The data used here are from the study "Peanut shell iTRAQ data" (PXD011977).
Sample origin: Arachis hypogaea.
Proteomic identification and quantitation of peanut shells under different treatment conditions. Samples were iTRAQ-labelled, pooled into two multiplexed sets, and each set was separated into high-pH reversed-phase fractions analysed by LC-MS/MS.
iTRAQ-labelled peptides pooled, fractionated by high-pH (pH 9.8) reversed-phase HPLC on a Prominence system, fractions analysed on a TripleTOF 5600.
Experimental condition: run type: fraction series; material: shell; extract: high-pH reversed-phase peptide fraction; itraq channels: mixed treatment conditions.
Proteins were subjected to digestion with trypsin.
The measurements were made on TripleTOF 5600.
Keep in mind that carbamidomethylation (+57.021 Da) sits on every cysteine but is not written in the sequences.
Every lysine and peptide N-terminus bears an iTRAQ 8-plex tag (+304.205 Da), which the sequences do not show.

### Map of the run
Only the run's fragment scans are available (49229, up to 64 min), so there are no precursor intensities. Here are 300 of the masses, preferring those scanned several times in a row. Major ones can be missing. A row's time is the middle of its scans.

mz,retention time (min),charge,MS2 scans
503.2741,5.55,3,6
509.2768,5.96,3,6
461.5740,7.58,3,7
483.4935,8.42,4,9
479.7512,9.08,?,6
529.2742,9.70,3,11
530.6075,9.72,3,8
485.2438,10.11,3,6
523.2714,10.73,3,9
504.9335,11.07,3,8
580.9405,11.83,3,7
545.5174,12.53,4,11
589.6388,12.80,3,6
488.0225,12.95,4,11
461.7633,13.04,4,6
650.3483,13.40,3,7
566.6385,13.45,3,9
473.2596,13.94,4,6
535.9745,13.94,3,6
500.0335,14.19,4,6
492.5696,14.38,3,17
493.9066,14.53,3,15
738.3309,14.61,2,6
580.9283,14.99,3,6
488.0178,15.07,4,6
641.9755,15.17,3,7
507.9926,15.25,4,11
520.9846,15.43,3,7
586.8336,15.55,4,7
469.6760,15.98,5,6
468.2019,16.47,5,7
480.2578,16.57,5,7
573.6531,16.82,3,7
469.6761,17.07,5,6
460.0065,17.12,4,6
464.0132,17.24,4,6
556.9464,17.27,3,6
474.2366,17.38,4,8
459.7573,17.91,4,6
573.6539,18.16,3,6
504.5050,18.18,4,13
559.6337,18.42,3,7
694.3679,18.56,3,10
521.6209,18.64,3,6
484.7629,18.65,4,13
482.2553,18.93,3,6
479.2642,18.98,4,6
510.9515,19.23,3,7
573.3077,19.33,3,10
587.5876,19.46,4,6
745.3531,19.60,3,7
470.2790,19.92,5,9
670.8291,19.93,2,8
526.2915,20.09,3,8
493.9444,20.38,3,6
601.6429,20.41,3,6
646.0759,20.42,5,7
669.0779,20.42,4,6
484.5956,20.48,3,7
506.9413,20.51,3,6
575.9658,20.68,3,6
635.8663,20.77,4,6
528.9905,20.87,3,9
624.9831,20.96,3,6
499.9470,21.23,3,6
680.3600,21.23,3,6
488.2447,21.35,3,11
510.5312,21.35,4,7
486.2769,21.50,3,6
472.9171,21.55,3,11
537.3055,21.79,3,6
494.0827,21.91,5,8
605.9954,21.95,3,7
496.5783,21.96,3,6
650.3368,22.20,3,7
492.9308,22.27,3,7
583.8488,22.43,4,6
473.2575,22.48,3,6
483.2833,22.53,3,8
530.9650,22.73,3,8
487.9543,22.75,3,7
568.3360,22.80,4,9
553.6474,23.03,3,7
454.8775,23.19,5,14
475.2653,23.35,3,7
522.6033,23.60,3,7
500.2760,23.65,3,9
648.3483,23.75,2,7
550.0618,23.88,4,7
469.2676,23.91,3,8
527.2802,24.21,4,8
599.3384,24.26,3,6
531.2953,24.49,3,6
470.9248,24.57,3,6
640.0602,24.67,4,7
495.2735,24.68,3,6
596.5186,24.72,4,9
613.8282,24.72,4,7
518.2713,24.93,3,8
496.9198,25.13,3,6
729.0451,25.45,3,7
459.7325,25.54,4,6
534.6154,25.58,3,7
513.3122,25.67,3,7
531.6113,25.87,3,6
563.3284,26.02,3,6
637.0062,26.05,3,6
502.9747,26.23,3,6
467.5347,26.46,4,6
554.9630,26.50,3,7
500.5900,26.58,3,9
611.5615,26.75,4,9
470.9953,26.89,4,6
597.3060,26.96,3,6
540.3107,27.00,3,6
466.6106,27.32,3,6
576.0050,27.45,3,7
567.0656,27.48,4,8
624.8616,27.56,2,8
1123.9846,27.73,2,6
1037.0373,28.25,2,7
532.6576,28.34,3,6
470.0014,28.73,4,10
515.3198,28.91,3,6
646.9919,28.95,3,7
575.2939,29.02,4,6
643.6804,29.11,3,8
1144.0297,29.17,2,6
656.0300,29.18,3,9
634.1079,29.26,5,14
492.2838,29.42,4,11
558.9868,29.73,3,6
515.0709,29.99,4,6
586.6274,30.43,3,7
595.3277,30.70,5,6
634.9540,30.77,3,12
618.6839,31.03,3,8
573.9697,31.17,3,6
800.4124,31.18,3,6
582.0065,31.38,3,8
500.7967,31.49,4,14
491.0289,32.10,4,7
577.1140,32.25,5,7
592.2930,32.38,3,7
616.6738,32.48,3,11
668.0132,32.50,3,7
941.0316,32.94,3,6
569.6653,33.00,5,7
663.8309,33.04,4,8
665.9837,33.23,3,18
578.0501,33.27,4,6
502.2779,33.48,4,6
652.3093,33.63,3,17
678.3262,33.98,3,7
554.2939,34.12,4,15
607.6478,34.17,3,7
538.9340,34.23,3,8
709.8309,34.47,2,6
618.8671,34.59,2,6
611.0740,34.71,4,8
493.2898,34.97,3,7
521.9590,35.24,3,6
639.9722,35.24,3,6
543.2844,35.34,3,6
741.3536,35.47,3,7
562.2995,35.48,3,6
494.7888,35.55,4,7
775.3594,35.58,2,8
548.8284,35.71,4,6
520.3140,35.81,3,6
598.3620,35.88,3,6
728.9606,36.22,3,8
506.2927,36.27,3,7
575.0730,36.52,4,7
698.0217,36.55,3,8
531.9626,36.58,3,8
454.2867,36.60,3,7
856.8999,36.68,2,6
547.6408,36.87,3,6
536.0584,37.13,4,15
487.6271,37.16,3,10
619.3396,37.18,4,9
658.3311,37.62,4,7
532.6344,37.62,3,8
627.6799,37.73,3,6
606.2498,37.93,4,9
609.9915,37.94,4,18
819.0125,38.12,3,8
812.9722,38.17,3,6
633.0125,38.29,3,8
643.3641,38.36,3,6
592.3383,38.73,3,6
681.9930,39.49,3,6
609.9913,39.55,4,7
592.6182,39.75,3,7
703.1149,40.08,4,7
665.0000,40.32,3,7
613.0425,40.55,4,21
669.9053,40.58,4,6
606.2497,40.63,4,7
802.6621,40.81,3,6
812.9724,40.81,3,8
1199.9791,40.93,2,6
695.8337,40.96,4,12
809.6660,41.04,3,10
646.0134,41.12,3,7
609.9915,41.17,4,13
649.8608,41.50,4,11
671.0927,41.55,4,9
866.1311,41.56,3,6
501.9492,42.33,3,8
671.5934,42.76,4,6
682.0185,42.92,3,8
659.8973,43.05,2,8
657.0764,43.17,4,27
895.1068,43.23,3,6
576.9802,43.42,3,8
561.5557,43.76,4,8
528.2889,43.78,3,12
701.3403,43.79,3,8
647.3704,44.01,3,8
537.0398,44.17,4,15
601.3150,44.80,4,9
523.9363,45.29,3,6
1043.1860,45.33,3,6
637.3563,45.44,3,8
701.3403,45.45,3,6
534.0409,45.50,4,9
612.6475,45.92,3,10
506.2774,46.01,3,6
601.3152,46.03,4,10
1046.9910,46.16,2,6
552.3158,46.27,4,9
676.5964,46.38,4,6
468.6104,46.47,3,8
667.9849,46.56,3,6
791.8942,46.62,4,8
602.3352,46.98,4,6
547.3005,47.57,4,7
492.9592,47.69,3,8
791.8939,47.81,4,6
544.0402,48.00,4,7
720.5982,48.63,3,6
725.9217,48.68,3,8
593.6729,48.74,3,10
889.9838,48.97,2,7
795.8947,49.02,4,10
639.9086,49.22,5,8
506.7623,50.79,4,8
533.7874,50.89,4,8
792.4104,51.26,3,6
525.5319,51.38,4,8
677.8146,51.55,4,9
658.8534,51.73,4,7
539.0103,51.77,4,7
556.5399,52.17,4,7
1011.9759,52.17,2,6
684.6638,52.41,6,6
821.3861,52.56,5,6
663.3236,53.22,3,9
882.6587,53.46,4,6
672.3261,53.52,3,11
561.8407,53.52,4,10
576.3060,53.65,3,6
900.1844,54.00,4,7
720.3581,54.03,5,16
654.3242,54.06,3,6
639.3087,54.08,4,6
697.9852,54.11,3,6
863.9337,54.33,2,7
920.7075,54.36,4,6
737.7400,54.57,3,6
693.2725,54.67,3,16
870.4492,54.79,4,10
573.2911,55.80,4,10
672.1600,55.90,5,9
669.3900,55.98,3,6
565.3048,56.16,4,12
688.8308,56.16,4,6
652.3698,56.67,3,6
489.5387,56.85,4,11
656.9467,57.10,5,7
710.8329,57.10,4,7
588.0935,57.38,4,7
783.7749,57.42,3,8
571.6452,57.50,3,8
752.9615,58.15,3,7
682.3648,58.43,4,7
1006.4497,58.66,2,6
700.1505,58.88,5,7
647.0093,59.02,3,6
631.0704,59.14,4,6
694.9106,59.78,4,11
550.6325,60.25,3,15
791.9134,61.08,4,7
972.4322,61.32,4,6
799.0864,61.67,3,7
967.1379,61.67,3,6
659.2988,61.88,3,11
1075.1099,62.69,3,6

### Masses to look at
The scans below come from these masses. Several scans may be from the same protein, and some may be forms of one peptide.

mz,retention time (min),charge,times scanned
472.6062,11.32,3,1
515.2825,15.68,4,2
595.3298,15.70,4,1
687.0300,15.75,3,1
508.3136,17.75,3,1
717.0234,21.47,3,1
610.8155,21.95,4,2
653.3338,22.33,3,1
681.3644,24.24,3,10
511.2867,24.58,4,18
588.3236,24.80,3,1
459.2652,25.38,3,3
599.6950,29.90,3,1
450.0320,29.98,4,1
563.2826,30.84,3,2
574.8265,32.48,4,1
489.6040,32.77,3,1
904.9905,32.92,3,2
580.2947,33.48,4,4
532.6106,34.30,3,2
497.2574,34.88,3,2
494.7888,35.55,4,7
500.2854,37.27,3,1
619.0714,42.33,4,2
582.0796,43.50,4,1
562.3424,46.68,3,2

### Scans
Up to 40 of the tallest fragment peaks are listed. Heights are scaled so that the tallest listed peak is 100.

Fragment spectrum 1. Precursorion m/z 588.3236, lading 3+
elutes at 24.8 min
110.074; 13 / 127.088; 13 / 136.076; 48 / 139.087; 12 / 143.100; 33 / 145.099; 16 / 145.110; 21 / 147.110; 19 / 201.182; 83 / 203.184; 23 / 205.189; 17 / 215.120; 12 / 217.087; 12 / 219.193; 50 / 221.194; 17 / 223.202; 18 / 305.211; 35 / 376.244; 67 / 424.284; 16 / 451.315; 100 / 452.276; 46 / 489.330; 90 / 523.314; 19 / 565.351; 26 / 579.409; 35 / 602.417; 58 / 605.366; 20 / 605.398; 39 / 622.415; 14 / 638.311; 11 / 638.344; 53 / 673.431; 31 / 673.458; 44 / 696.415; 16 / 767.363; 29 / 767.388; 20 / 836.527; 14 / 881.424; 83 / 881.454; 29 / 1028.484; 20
Ions assigned: -
Rank 1: no confident match

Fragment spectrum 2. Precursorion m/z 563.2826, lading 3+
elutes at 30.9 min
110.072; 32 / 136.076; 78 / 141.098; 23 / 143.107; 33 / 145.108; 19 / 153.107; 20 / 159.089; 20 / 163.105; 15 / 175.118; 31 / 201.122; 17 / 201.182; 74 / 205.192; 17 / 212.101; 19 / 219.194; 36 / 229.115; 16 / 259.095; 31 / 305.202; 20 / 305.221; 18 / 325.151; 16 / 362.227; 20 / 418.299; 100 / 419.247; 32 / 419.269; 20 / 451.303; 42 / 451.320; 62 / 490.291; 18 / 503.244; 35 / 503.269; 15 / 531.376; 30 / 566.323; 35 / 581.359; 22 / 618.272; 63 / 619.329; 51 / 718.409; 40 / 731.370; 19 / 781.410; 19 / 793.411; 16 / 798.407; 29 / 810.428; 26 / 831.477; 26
Ions assigned: 175.118 = y1; 503.269 = y4; 618.272 = y5; 731.370 = y6; 418.299 = b1; 581.359 = b2; 810.428 = b4; 793.411 = b4-NH3; 136.076 = immonium Y
Rank 1: IYNDFIDAQER (almost certain, 99%)
From: Leucine carboxyl methyltransferase 1 homolog (Ahy_A04g017796, A0A445DC48)

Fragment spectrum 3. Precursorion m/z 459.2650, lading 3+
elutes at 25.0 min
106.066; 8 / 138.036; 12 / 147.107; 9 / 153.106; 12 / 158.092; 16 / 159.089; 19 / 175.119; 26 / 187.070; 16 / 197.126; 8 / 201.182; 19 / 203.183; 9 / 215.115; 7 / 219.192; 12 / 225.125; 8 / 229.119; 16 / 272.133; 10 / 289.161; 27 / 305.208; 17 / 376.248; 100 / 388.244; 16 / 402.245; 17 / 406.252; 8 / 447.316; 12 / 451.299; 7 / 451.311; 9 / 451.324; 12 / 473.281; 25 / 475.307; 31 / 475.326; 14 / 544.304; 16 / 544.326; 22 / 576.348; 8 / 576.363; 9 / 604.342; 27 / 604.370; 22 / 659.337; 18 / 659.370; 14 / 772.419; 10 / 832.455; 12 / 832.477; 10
Ions assigned: 175.119 = y1; 289.161 = y3; 402.245 = y4; 473.281 = y5; 544.326 = y6; 659.337 = y7; 772.419 = y8; 376.248 = b1; 475.326 = b2; 604.370 = b3; 832.477 = b5; 158.092 = y1-NH3; 215.115 = y2-NH3; 272.133 = y3-NH3; 447.316 = a2; 576.363 = a3; 187.070 = internal DA; 229.119 = internal VE; 305.208 = intact tag
Rank 1: AVELDAALGGR (almost certain, 99%)
From: HP domain-containing protein (Ahy_A03g015563, A0A445E0T2)

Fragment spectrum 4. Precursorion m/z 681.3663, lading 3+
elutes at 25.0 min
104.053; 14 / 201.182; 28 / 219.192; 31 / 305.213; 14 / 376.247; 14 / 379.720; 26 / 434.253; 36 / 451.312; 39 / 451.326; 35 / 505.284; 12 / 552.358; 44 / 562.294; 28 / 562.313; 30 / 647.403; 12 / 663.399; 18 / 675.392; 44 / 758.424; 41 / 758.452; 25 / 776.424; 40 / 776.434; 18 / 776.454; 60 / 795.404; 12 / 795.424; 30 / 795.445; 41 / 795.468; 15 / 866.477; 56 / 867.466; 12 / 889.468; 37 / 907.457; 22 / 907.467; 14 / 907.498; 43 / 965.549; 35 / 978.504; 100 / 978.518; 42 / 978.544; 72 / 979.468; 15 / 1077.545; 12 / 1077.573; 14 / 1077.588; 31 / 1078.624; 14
Ions assigned: 451.312 = y1; 552.358 = y2; 795.445 = y4; 866.477 = y5; 965.549 = y6; 434.253 = b1; 505.284 = b2; 562.313 = b3; 675.392 = b4; 776.454 = b5; 907.498 = b6; 978.518 = b7; 1077.588 = b8; 663.399 = y3-NH3; 758.424 = b5-H2O; 889.468 = b6-H2O; 647.403 = a4; 104.053 = immonium M; 305.213 = intact tag; 867.466 = y5+i
Rank 1: EAGITMAVVADQTK (almost certain, 99%)
From: Triosephosphate isomerase (Ahy_A08g039181, A0A445BVJ1)

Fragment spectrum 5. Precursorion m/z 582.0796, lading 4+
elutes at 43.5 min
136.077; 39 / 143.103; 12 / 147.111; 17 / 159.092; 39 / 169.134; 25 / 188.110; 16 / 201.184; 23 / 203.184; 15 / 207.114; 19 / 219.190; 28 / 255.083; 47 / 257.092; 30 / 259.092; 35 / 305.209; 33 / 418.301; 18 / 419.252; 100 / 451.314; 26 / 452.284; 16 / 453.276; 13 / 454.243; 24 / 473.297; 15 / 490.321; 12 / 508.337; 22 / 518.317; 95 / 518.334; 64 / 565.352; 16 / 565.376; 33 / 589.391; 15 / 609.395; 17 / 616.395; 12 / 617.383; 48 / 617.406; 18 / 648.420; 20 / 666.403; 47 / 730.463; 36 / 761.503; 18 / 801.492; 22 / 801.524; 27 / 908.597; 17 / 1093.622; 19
Ions assigned: 451.314 = y1; 508.337 = y2; 609.395 = y3; 305.209 = y3^2; 666.403 = y4; 419.252 = b1; 518.317 = b2; 617.383 = b3; 730.463 = b4; 801.524 = b5; 1093.622 = b7; 648.420 = y4-H2O; 761.503 = y5-H2O; 490.321 = a2; 589.391 = a3; 454.243 = internal PVWA; 136.077 = immonium Y; 159.092 = immonium W
Rank 1: NVVLAYEPVWAIGTGK (almost certain, 99%)
From: Triosephosphate isomerase (Ahy_A08g039181, A0A445BVJ1)

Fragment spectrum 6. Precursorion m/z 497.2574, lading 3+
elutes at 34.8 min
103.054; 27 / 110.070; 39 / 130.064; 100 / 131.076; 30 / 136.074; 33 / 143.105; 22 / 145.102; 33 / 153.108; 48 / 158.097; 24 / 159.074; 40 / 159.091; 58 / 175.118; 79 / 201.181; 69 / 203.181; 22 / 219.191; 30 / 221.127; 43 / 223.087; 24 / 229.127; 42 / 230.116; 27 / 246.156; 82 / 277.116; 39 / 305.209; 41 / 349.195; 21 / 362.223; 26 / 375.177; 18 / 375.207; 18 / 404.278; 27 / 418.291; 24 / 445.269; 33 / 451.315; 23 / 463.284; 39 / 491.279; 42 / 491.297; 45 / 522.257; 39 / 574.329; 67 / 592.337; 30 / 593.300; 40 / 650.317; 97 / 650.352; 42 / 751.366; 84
Ions assigned: 175.118 = y1; 246.156 = y2; 375.207 = y3; 522.257 = y4; 593.300 = y5; 650.317 = y6; 751.366 = y7; 491.297 = b1; 592.337 = b2; 158.097 = y1-NH3; 229.127 = y2-NH3; 574.329 = b2-H2O; 463.284 = a1; 159.074 = internal TG; 230.116 = internal TGA; 277.116 = internal FE; 159.091 = immonium W; 305.209 = intact tag
Rank 1: WTFTGAFEAR (almost certain, 99%)
From: Pyruvate kinase (Ahy_B09g098675, A0A444XSJ2)

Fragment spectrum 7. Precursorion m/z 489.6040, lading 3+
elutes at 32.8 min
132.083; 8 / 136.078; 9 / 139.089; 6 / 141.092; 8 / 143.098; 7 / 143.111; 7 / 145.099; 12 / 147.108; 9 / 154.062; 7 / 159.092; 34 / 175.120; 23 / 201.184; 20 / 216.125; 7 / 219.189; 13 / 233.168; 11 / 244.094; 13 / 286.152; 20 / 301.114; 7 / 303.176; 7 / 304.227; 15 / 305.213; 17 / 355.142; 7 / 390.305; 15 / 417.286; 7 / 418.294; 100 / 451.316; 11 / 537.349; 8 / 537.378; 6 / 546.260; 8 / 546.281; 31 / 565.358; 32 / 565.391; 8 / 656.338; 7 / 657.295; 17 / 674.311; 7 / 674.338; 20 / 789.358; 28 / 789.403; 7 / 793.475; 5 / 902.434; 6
Ions assigned: 175.120 = y1; 303.176 = y2; 546.281 = y4; 674.338 = y5; 789.358 = y6; 902.434 = y7; 418.294 = b1; 565.358 = b2; 793.475 = b4; 286.152 = y2-NH3; 657.295 = y5-NH3; 390.305 = a1; 537.378 = a2; 244.094 = internal DQ; 301.114 = internal DQG; 159.092 = immonium W; 305.213 = intact tag
Rank 1: LFLDQGWQR (almost certain, 99%)
From: Leucine carboxyl methyltransferase 1 homolog (Ahy_A04g017796, A0A445DC48)

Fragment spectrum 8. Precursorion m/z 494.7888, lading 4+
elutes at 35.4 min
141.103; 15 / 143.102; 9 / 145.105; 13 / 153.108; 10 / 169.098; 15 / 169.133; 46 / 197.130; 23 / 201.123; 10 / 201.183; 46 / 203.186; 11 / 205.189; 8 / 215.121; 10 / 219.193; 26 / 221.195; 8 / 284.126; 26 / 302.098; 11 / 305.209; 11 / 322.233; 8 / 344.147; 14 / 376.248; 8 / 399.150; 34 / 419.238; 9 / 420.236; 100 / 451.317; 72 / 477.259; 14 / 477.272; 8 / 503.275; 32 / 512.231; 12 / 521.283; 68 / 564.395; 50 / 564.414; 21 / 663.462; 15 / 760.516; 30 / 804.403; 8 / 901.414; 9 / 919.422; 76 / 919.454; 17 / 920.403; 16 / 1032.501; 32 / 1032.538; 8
Ions assigned: 451.317 = y1; 564.395 = y2; 663.462 = y3; 760.516 = y4; 420.236 = b1; 521.283 = b2; 804.403 = b5; 919.422 = b6; 1032.501 = b7; 503.275 = b2-H2O; 901.414 = b6-H2O; 141.103 = internal PA-CO; 169.098 = internal PA; 169.133 = internal PV-CO; 197.130 = internal PV; 284.126 = internal PAD; 302.098 = internal ADD; 344.147 = internal DDL; 399.150 = internal PADD; 512.231 = internal PADDL; 305.209 = intact tag
Rank 1: DTPADDLLAPVLK (almost certain, 99%)
From: acetyl-CoA C-acyltransferase (PKT, A0A0R4UXQ1)

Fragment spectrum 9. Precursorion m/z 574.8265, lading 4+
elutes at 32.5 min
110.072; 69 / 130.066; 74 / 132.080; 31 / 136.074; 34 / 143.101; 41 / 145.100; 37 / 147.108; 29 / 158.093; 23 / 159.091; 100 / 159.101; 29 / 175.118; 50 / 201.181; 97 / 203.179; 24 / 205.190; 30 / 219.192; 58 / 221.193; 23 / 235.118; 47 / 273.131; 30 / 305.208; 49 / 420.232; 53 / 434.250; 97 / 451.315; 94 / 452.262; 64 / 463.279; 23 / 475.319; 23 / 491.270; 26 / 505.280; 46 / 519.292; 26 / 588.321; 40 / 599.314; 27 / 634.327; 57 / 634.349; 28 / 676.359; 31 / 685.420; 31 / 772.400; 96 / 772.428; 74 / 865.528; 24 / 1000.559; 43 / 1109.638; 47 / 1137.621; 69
Ions assigned: 451.315 = y1; 685.420 = y3; 420.232 = b1; 519.292 = b2; 452.262 = b5^2; 1000.559 = b6; 1137.621 = b7; 1109.638 = a7; 110.072 = immonium H; 305.208 = intact tag
Rank 1: DVIRDPHLFTLSFK (almost certain, 99%)
From: HP domain-containing protein (Ahy_A03g015563, A0A445E0T2)

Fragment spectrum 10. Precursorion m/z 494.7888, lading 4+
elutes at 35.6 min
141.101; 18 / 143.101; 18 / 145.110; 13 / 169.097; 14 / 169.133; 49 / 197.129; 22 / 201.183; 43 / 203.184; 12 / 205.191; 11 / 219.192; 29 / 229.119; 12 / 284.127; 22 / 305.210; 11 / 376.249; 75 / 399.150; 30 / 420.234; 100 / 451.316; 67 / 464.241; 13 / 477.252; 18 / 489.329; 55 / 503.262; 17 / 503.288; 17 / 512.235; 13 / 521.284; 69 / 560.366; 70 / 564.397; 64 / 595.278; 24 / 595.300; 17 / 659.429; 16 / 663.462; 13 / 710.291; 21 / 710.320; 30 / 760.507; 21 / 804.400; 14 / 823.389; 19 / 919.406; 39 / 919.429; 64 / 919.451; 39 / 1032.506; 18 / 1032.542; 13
Same precursor as scan 8 and at about the same time. The peaks in common include scan 8's b2, b5, b6, b7, y1, y2, y3 and y4.
Ions assigned: 451.316 = y1; 564.397 = y2; 663.462 = y3; 760.507 = y4; 420.234 = b1; 521.284 = b2; 804.400 = b5; 919.429 = b6; 1032.506 = b7; 503.262 = b2-H2O; 284.127 = internal PAD; 399.150 = internal PADD; 512.235 = internal PADDL; 305.210 = intact tag
Rank 1: DTPADDLLAPVLK (almost certain, 99%)
From: acetyl-CoA C-acyltransferase (PKT, A0A0R4UXQ1)

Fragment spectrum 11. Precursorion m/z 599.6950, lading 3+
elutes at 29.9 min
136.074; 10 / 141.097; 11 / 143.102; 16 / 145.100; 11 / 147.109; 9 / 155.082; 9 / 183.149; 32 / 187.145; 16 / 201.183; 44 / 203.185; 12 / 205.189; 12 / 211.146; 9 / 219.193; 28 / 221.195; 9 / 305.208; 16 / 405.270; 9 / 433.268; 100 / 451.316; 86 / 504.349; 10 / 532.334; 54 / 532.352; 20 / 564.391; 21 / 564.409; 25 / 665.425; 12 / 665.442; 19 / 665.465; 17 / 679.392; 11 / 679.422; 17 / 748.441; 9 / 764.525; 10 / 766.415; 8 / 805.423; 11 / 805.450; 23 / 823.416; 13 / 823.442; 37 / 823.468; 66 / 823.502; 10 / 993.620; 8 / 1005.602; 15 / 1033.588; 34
Ions assigned: 451.316 = y1; 564.409 = y2; 665.442 = y3; 764.525 = y4; 433.268 = b1; 532.334 = b2; 679.422 = b3; 766.415 = b4; 823.468 = b5; 1033.588 = b7; 748.441 = b4-H2O; 805.450 = b5-H2O; 405.270 = a1; 504.349 = a2; 1005.602 = a7; 155.082 = internal GP; 183.149 = internal PI-CO; 211.146 = internal PI; 305.208 = intact tag
Rank 1: QVFSGPIVTLK (almost certain, 99%)
From: 4-hydroxy-4-methyl-2-oxoglutarate aldolase (Ahy_B04g073672, A0A444ZR08)

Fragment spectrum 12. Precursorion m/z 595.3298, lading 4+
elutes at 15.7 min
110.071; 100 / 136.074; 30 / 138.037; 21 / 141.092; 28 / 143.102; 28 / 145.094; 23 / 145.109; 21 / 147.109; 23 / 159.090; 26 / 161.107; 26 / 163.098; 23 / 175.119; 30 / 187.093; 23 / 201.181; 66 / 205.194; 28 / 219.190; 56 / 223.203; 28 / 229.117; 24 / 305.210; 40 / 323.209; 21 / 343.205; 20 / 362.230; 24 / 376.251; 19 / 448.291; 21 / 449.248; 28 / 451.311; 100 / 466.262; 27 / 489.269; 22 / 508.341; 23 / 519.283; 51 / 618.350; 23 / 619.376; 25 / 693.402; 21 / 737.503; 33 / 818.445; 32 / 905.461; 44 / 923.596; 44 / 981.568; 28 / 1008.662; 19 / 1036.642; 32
Ions assigned: 175.119 = y1; 519.283 = y5; 618.350 = y6; 818.445 = y8; 905.461 = y9; 737.503 = b1; 923.596 = b2; 1036.642 = b3; 343.205 = y3-H2O; 1008.662 = a3; 110.071 = immonium H; 159.090 = immonium W; 305.210 = intact tag
Rank 1: KWIHSNVSAEVASSVR (almost certain, 99%)
From: Triosephosphate isomerase (Ahy_A08g039181, A0A445BVJ1)

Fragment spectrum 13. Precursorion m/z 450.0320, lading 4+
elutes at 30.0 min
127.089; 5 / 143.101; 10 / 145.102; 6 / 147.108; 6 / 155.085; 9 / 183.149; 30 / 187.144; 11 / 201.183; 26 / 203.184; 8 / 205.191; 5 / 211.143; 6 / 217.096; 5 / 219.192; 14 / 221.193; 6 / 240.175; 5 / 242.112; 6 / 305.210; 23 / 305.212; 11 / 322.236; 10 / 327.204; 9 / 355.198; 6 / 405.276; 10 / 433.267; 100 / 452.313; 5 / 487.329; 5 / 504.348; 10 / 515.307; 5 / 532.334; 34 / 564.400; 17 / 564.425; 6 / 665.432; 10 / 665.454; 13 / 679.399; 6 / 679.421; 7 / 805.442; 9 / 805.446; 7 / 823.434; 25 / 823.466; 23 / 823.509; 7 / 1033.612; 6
Same neutral mass as scan 11, at another charge and at about the same time. Recurring here: that scan's b1, b2, b5, y2 and y3.
Ions assigned: 564.400 = y2; 665.454 = y3; 433.267 = b1; 532.334 = b2; 679.399 = b3; 823.466 = b5; 1033.612 = b7; 515.307 = b2-NH3; 805.446 = b5-H2O; 405.276 = a1; 504.348 = a2; 183.149 = internal PI-CO; 211.143 = internal PI; 242.112 = internal SGP; 355.198 = internal SGPI; 305.212 = intact tag
Rank 1: QVFSGPIVTLK (almost certain, 99%)
From: 4-hydroxy-4-methyl-2-oxoglutarate aldolase (Ahy_B04g073672, A0A444ZR08)

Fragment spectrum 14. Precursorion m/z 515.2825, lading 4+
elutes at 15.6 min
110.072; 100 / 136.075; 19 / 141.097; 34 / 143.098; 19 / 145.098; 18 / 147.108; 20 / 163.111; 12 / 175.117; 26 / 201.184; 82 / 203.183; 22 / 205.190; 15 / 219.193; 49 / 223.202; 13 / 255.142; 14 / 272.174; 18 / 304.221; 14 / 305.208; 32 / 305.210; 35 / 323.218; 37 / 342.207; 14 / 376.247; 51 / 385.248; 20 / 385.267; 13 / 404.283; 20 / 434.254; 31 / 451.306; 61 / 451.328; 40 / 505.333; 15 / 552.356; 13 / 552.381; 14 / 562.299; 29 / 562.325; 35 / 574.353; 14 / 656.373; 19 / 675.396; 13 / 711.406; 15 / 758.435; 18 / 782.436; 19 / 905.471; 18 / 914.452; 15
Relative to scan 4, this peptide measures about 16.02 Da heavier. Shared peaks include scan 4's b1, b3, b4 and y2.
Ions assigned: 451.328 = y1; 552.356 = y2; 434.254 = b1; 562.325 = b3; 675.396 = b4; 758.435 = b5-H2O; 905.471 = b6-H2O; 305.210 = intact tag
Rank 1: EAGITM(+15.99)AVVADQTK (highly likely, 90%)
From: Triosephosphate isomerase (Ahy_A08g039181, A0A445BVJ1)

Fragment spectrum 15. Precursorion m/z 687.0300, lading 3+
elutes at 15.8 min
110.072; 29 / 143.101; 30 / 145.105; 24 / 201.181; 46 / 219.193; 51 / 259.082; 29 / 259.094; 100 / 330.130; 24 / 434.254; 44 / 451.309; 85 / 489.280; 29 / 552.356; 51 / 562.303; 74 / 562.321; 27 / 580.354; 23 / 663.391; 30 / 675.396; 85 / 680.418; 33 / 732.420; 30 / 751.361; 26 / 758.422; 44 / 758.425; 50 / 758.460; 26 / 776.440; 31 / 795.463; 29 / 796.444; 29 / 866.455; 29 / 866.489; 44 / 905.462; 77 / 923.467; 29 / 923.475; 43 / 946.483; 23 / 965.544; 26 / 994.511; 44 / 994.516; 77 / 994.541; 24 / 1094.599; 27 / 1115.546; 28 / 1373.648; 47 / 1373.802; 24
Ions assigned: 451.309 = y1; 552.356 = y2; 680.418 = y3; 795.463 = y4; 866.489 = y5; 965.544 = y6; 434.254 = b1; 562.321 = b3; 675.396 = b4; 776.440 = b5; 923.475 = b6; 994.516 = b7; 663.391 = y3-NH3; 758.425 = b5-H2O; 905.462 = b6-H2O
Rank 1: EAGITM(+15.99)AVVADQTK selected as M+1 (highly likely, 85%)
From: Triosephosphate isomerase (Ahy_A08g039181, A0A445BVJ1)

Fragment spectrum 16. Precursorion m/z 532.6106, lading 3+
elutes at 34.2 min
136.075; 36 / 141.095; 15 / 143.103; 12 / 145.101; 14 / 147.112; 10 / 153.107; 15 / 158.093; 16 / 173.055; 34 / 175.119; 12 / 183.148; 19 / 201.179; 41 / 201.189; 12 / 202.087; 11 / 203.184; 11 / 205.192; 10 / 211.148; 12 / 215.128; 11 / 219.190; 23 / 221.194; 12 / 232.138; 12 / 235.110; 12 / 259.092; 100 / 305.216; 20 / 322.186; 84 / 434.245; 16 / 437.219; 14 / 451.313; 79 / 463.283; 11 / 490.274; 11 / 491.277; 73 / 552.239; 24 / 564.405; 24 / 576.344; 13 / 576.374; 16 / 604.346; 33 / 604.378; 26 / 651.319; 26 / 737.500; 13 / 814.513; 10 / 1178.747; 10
Ions assigned: 175.119 = y1; 322.186 = y2; 437.219 = y3; 552.239 = y4; 651.319 = y5; 434.245 = b1; 491.277 = b2; 604.346 = b3; 814.513 = b5; 158.093 = y1-NH3; 463.283 = a2; 576.374 = a3; 305.216 = intact tag
Rank 1: EGLPLMVN(+0.98)DFR (almost certain, 99%)
From: UDP-glucuronate decarboxylase (Ahy_B02g059179, A0A445AG99)

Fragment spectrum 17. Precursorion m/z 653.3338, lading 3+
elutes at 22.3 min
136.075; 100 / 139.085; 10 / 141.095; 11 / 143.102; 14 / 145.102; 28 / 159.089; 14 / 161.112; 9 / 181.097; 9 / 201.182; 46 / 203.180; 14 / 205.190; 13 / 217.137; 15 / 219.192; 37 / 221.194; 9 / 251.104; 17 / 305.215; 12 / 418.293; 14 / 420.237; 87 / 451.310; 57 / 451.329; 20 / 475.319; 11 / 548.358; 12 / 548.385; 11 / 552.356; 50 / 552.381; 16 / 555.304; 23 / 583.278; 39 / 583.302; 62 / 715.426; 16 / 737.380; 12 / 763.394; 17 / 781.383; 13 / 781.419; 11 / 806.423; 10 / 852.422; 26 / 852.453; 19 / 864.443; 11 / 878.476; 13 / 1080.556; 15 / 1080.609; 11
Ions assigned: 451.310 = y1; 552.356 = y2; 715.426 = y3; 878.476 = y4; 420.237 = b1; 583.302 = b2; 781.419 = b4; 852.453 = b5; 1080.556 = b7; 763.394 = b4-H2O; 555.304 = a2; 136.075 = immonium Y; 305.215 = intact tag
Rank 1: DYPTAIDYYTK (almost certain, 99%)
From: non-specific serine/threonine protein kinase (Ahy_A08g039125, A0A445BVR8)

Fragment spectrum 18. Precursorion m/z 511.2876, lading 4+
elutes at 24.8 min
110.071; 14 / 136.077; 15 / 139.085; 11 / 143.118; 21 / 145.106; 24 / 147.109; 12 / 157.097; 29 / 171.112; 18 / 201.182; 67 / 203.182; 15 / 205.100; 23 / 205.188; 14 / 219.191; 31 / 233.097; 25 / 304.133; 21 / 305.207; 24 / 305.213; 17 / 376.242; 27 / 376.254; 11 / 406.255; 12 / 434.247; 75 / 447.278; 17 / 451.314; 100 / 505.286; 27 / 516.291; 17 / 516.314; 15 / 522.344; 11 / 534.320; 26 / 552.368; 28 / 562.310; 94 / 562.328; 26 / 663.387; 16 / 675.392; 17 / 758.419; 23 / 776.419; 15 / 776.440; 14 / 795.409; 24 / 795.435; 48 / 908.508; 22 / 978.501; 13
Same neutral mass as scan 4, in a different charge state and at about the same time. Shared peaks include scan 4's b2, b3, b4, b5, b7, y1, y2 and y4.
Ions assigned: 451.314 = y1; 552.368 = y2; 795.435 = y4; 434.247 = b1; 505.286 = b2; 562.310 = b3; 675.392 = b4; 776.440 = b5; 978.501 = b7; 663.387 = y3-NH3; 758.419 = b5-H2O; 406.255 = a1; 534.320 = a3; 143.118 = internal GI-CO; 171.112 = internal GI; 205.100 = internal TM-CO; 233.097 = internal TM; 304.133 = internal TMA; 305.207 = intact tag
Rank 1: EAGITMAVVADQTK (almost certain, 99%)
From: Triosephosphate isomerase (Ahy_A08g039181, A0A445BVJ1)

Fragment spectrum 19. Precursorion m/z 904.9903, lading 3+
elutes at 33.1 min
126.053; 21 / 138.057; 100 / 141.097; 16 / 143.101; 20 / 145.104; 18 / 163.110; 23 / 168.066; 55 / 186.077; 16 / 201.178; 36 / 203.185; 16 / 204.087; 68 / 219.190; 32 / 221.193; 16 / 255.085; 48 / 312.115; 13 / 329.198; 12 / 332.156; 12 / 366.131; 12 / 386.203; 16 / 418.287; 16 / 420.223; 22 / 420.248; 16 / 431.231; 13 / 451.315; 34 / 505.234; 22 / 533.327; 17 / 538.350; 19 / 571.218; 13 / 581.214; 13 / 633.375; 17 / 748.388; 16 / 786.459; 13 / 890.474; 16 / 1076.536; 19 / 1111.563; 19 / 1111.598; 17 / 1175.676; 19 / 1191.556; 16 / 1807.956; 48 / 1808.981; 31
Ions assigned: -
Rank 1: unknown

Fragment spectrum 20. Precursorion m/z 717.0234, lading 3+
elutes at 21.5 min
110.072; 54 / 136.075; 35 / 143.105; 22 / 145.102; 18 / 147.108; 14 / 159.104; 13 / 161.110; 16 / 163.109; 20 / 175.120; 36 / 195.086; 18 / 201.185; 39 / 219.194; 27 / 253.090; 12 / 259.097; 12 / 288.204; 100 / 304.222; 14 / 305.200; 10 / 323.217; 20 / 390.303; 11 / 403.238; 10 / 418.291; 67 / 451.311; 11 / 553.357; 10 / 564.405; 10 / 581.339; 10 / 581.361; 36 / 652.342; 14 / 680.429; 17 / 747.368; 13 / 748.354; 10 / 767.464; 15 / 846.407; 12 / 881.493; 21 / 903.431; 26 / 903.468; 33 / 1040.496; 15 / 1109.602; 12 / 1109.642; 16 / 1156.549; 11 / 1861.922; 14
Ions assigned: 175.120 = y1; 288.204 = y2; 403.238 = y3; 747.368 = y6; 846.407 = y7; 903.468 = y8; 1040.496 = y9; 418.291 = b1; 581.361 = b2; 680.429 = b3; 767.464 = b4; 881.493 = b5; 1109.602 = b7; 652.342 = b9^2; 1861.922 = b14; 390.303 = a1; 553.357 = a2; 195.086 = internal HG; 253.090 = internal DH; 110.072 = immonium H; 136.075 = immonium Y
Rank 1: LYVSNLDHGVTNEDIR (almost certain, 99%)
From: RRM domain-containing protein (Ahy_A03g011316, A0A445DQD6)

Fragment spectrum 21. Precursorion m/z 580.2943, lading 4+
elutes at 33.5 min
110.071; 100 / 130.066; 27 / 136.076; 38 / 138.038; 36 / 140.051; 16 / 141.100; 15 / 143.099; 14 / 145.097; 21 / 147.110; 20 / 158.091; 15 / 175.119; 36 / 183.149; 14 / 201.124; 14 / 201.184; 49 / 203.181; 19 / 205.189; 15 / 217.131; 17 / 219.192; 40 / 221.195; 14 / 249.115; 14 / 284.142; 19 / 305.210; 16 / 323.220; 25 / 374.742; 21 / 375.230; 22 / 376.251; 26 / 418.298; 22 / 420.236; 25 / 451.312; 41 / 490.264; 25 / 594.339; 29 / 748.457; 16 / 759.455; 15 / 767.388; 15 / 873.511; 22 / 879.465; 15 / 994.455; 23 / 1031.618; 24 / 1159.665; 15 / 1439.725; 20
Ions assigned: 175.119 = y1; 375.230 = y3; 490.264 = y4; 879.465 = y7; 994.455 = y8; 376.251 = b1; 873.511 = b5; 594.339 = b7^2; 1439.725 = b9; 158.091 = y1-NH3; 759.455 = b4-NH3; 110.071 = immonium H; 305.210 = intact tag
Rank 1: ARPFPWQHDLFEDSLR (almost certain, 99%)
From: RRM domain-containing protein (Ahy_A03g011316, A0A445DQD6)

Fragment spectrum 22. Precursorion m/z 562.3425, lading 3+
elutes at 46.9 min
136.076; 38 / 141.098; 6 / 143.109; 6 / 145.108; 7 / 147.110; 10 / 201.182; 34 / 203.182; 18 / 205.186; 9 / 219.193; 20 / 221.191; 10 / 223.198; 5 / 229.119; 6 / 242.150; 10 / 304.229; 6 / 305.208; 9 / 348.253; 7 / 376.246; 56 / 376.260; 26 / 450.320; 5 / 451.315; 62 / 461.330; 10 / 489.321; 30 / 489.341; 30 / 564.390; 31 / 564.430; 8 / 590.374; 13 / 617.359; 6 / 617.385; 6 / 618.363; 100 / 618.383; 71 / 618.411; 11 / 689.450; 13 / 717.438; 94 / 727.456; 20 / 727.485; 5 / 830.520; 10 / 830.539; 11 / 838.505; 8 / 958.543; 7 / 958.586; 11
Ions assigned: 451.315 = y1; 564.390 = y2; 727.456 = y3; 376.246 = b1; 489.321 = b2; 618.383 = b3; 717.438 = b4; 830.520 = b5; 958.586 = b6; 838.505 = y4-NH3; 348.253 = a1; 461.330 = a2; 590.374 = a3; 689.450 = a4; 229.119 = internal EV; 242.150 = internal IQ; 136.076 = immonium Y; 305.208 = intact tag
Rank 1: ALEVIQYLK (almost certain, 99%)
From: a variant or close relative of HP domain-containing protein (Ahy_A03g015563, A0A445E0T2)

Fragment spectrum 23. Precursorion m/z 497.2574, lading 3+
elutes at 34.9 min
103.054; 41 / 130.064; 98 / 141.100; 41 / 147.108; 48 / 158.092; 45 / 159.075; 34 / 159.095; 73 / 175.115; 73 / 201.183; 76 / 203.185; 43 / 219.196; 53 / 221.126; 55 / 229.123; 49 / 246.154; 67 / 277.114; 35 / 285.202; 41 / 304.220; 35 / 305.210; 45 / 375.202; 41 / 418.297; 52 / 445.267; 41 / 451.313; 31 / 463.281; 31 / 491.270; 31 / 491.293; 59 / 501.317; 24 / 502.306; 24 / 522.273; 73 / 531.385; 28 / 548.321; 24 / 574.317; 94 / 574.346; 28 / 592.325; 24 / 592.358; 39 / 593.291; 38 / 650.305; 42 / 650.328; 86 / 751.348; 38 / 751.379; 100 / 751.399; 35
The same precursor as scan 6 and at about the same time. Shared peaks include scan 6's b1, b2, y1, y2, y3, y5, y6 and y7.
Ions assigned: 175.115 = y1; 246.154 = y2; 375.202 = y3; 522.273 = y4; 593.291 = y5; 650.328 = y6; 751.379 = y7; 491.293 = b1; 592.325 = b2; 158.092 = y1-NH3; 229.123 = y2-NH3; 574.317 = b2-H2O; 463.281 = a1; 491.270 = precursor-H2O^3; 159.075 = internal TG; 277.114 = internal FE; 305.210 = intact tag
Rank 1: WTFTGAFEAR (almost certain, 99%)
From: Pyruvate kinase (Ahy_B09g098675, A0A444XSJ2)

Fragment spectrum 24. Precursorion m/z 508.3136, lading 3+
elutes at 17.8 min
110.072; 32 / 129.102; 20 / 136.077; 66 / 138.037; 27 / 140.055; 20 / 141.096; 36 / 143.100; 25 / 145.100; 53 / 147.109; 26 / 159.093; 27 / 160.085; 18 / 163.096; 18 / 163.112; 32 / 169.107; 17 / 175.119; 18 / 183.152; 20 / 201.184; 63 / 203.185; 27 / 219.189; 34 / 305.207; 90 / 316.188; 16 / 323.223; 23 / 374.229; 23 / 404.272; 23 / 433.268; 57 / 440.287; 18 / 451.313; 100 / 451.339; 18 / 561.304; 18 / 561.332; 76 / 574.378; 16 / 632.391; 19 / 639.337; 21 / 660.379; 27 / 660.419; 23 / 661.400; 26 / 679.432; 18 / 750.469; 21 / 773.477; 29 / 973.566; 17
Ions assigned: 451.313 = y1; 679.432 = y3; 750.469 = y4; 433.268 = b1; 561.332 = b2; 660.379 = b3; 773.477 = b4; 973.566 = b6; 661.400 = y3-H2O; 632.391 = a3; 305.207 = intact tag
Rank 1: QQVLAEVK (almost certain, 99%)
From: Fungal lipase-type domain-containing protein (Ahy_B06g079907, A0A444YGN1)

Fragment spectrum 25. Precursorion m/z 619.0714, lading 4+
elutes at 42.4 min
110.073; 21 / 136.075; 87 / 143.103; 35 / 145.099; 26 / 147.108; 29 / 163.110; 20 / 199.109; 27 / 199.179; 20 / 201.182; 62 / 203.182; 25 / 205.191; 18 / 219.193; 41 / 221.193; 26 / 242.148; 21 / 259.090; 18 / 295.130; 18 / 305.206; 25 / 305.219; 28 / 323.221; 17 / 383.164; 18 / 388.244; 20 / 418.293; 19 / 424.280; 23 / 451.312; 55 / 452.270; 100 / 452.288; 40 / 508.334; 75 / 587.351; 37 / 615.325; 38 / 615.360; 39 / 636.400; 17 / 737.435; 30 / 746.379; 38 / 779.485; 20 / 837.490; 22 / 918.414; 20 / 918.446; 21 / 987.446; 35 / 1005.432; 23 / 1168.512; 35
Ions assigned: 451.312 = y1; 508.334 = y2; 636.400 = y3; 737.435 = y4; 452.288 = b1; 615.360 = b2; 746.379 = b3; 918.446 = b5; 1005.432 = b6; 1168.512 = b7; 987.446 = b6-H2O; 424.280 = a1; 587.351 = a2; 242.148 = internal LQ; 136.075 = immonium Y; 305.206 = intact tag
Rank 1: FYMGDSYIILQTTQGK (almost certain, 99%)
From: HP domain-containing protein (Ahy_A03g015563, A0A445E0T2)

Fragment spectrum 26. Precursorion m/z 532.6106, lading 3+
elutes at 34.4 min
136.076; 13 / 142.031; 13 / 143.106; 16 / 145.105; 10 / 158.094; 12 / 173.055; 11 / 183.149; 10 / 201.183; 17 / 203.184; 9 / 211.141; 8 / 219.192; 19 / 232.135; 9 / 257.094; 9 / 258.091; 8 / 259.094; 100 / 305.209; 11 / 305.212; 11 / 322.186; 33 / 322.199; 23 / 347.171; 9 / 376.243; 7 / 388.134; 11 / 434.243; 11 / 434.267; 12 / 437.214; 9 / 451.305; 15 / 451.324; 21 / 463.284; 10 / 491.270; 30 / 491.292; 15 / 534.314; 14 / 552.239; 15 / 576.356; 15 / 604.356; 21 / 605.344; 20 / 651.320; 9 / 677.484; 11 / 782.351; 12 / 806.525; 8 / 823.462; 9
The same precursor as scan 16 and at about the same time. Recurring here: that scan's b2, b3, y2, y3, y4 and y5.
Ions assigned: 322.186 = y2; 437.214 = y3; 552.239 = y4; 651.320 = y5; 782.351 = y6; 434.267 = b1; 491.270 = b2; 604.356 = b3; 158.094 = y1-NH3; 463.284 = a2; 576.356 = a3; 305.212 = intact tag
Rank 1: EGLPLMVN(+0.98)DFR (almost certain, 99%)
From: UDP-glucuronate decarboxylase (Ahy_B02g059179, A0A445AG99)

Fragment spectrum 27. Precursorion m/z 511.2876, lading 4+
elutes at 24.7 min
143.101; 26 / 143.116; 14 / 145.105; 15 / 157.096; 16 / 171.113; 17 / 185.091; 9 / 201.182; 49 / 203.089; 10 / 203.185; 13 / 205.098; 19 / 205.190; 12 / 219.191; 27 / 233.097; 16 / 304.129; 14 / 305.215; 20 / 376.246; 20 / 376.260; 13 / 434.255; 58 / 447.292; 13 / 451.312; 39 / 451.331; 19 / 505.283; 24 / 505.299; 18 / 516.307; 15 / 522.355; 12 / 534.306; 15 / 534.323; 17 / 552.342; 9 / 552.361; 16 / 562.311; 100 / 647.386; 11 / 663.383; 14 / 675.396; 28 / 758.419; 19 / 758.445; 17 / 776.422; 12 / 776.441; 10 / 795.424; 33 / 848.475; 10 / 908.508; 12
Same precursor as scan 18 and at about the same time. Shared peaks include that scan's b1, b2, b3, b4, b5, y1 and y2.
Ions assigned: 451.312 = y1; 552.361 = y2; 434.255 = b1; 505.299 = b2; 562.311 = b3; 675.396 = b4; 776.441 = b5; 663.383 = y3-NH3; 848.475 = y5-H2O; 758.445 = b5-H2O; 534.323 = a3; 143.116 = internal GI-CO; 171.113 = internal GI; 205.098 = internal TM-CO; 233.097 = internal TM; 304.129 = internal TMA; 305.215 = intact tag
Rank 1: EAGITMAVVADQTK (almost certain, 99%)
From: Triosephosphate isomerase (Ahy_A08g039181, A0A445BVJ1)

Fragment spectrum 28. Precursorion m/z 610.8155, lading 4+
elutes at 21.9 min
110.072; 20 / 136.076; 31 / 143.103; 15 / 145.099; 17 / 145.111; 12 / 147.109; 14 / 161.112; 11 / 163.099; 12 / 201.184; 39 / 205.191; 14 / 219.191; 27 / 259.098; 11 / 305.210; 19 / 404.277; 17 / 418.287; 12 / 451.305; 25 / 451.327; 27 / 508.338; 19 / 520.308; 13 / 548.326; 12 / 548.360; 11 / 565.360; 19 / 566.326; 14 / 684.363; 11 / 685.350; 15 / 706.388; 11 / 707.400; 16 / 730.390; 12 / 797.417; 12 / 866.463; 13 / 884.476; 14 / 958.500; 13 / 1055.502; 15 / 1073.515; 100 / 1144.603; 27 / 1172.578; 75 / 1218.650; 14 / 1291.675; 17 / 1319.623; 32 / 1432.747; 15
Ions assigned: 451.327 = y1; 565.360 = y2; 706.388 = b4; 958.500 = b6; 1073.515 = b7; 1172.578 = b8; 1319.623 = b9; 1432.747 = b10; 548.326 = y2-NH3; 1055.502 = b7-H2O; 1144.603 = a8; 110.072 = immonium H; 305.210 = intact tag
Rank 1: SSLNHDDVFILDSQNK (almost certain, 99%)
From: HP domain-containing protein (Ahy_A03g015563, A0A445E0T2)

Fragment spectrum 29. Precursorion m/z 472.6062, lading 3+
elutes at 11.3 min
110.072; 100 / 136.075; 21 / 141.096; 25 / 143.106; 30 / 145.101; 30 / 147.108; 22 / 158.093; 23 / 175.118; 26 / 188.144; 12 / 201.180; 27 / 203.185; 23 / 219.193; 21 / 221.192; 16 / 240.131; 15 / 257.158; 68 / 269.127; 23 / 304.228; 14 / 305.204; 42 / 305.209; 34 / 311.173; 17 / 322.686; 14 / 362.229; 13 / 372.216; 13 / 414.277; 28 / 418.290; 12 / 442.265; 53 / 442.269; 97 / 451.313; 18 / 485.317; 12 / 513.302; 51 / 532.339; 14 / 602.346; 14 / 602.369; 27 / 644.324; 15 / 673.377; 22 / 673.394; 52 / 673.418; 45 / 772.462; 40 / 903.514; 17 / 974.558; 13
Ions assigned: 175.118 = y1; 602.369 = y6; 673.394 = y7; 772.462 = y8; 903.514 = y9; 974.558 = y10; 442.269 = b1; 513.302 = b2; 257.158 = b2^2; 644.324 = b3; 322.686 = b3^2; 372.216 = b4^2; 158.093 = y1-NH3; 414.277 = a1; 485.317 = a2; 110.072 = immonium H; 305.209 = intact tag
Rank 1: HAMVAAGSLVR (almost certain, 99%)
From: Gamma carbonic anhydrase 1 (Ahy_B06g086132, A0A444YWV3)

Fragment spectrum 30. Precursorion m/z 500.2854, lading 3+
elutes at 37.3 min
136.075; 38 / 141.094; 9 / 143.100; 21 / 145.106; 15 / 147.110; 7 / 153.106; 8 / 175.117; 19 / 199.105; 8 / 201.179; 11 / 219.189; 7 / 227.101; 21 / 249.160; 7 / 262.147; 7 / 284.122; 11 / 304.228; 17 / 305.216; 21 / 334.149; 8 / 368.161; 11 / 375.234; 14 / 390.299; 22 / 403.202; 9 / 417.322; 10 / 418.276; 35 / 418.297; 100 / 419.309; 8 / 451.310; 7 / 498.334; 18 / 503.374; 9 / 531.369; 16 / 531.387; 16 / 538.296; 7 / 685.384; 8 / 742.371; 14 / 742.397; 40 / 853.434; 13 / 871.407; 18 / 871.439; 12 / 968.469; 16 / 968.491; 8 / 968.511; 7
Ions assigned: 175.117 = y1; 262.147 = y2; 375.234 = y3; 538.296 = y4; 685.384 = y5; 742.397 = y6; 871.439 = y7; 968.491 = y8; 418.297 = b1; 531.387 = b2; 853.434 = y7-H2O; 390.299 = a1; 503.374 = a2; 199.105 = internal PE-CO; 227.101 = internal PE; 284.122 = internal PEG; 368.161 = internal GFY; 136.075 = immonium Y; 305.216 = intact tag; 419.309 = b1+i
Rank 1: LLPEGFYISR (almost certain, 99%)
From: AB hydrolase-1 domain-containing protein (Ahy_A03g011620, A0A445DR99)

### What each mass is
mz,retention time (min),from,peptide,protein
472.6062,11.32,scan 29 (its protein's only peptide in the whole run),HAMVAAGSLVR,Gamma carbonic anhydrase 1 (A0A444YWV3) (rests on one peptide)
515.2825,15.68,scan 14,EAGITM(+15.99)AVVADQTK,Triosephosphate isomerase (A0A445BVJ1)
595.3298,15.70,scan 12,KWIHSNVSAEVASSVR,Triosephosphate isomerase (A0A445BVJ1)
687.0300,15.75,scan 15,EAGITM(+15.99)AVVADQTK selected as M+1,Triosephosphate isomerase (A0A445BVJ1)
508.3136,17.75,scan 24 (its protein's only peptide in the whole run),QQVLAEVK,Fungal lipase-type domain-containing protein (A0A444YGN1) (rests on one peptide)
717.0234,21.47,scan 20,LYVSNLDHGVTNEDIR,RRM domain-containing protein (A0A445DQD6)
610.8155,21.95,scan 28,SSLNHDDVFILDSQNK,HP domain-containing protein (A0A445E0T2)
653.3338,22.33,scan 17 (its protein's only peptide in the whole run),DYPTAIDYYTK,non-specific serine/threonine protein kinase (A0A445BVR8) (rests on one peptide)
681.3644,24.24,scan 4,EAGITMAVVADQTK,Triosephosphate isomerase (A0A445BVJ1)
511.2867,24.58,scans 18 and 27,EAGITMAVVADQTK,Triosephosphate isomerase (A0A445BVJ1)
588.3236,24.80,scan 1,no label,-
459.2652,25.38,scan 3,AVELDAALGGR,HP domain-containing protein (A0A445E0T2)
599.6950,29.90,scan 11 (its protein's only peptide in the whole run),QVFSGPIVTLK,4-hydroxy-4-methyl-2-oxoglutarate aldolase (A0A444ZR08) (rests on one peptide)
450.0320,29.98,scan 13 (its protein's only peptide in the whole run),QVFSGPIVTLK,4-hydroxy-4-methyl-2-oxoglutarate aldolase (A0A444ZR08) (rests on one peptide)
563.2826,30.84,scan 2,IYNDFIDAQER,Leucine carboxyl methyltransferase 1 homolog (A0A445DC48)
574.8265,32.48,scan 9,DVIRDPHLFTLSFK,HP domain-containing protein (A0A445E0T2)
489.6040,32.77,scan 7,LFLDQGWQR,Leucine carboxyl methyltransferase 1 homolog (A0A445DC48)
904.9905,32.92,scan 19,no label,-
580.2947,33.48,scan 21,ARPFPWQHDLFEDSLR,RRM domain-containing protein (A0A445DQD6)
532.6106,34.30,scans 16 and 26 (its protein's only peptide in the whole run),EGLPLMVN(+0.98)DFR,UDP-glucuronate decarboxylase (A0A445AG99) (rests on one peptide)
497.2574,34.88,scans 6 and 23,WTFTGAFEAR,Pyruvate kinase (A0A444XSJ2)
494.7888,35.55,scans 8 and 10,DTPADDLLAPVLK,PKT
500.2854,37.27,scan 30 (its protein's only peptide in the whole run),LLPEGFYISR,AB hydrolase-1 domain-containing protein (A0A445DR99) (rests on one peptide)
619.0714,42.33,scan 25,FYMGDSYIILQTTQGK,HP domain-containing protein (A0A445E0T2)
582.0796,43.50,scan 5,NVVLAYEPVWAIGTGK,Triosephosphate isomerase (A0A445BVJ1)
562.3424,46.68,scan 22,ALEVIQYLK,a variant or close relative of HP domain-containing protein (A0A445E0T2)

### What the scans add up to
- Scans 2 and 7: 2 peptides of Leucine carboxyl methyltransferase 1 homolog (Ahy_A04g017796, A0A445DC48). These scans cover residues 294-302 and 311-321 of its 371 residues.
- Scans 3, 9, 22, 25 and 28: 5 peptides of HP domain-containing protein (Ahy_A03g015563, A0A445E0T2) or of its close relatives.
- Scans 4, 5, 12, 14, 15, 18 and 27: 3 peptides of Triosephosphate isomerase (Ahy_A08g039181, A0A445BVJ1). These scans cover residues 136-149, 160-175 and 191-206 of its 253 residues.
- Scans 20 and 21: 2 peptides of RRM domain-containing protein (Ahy_A03g011316, A0A445DQD6). These scans cover residues 77-92 and 105-120 of its 282 residues.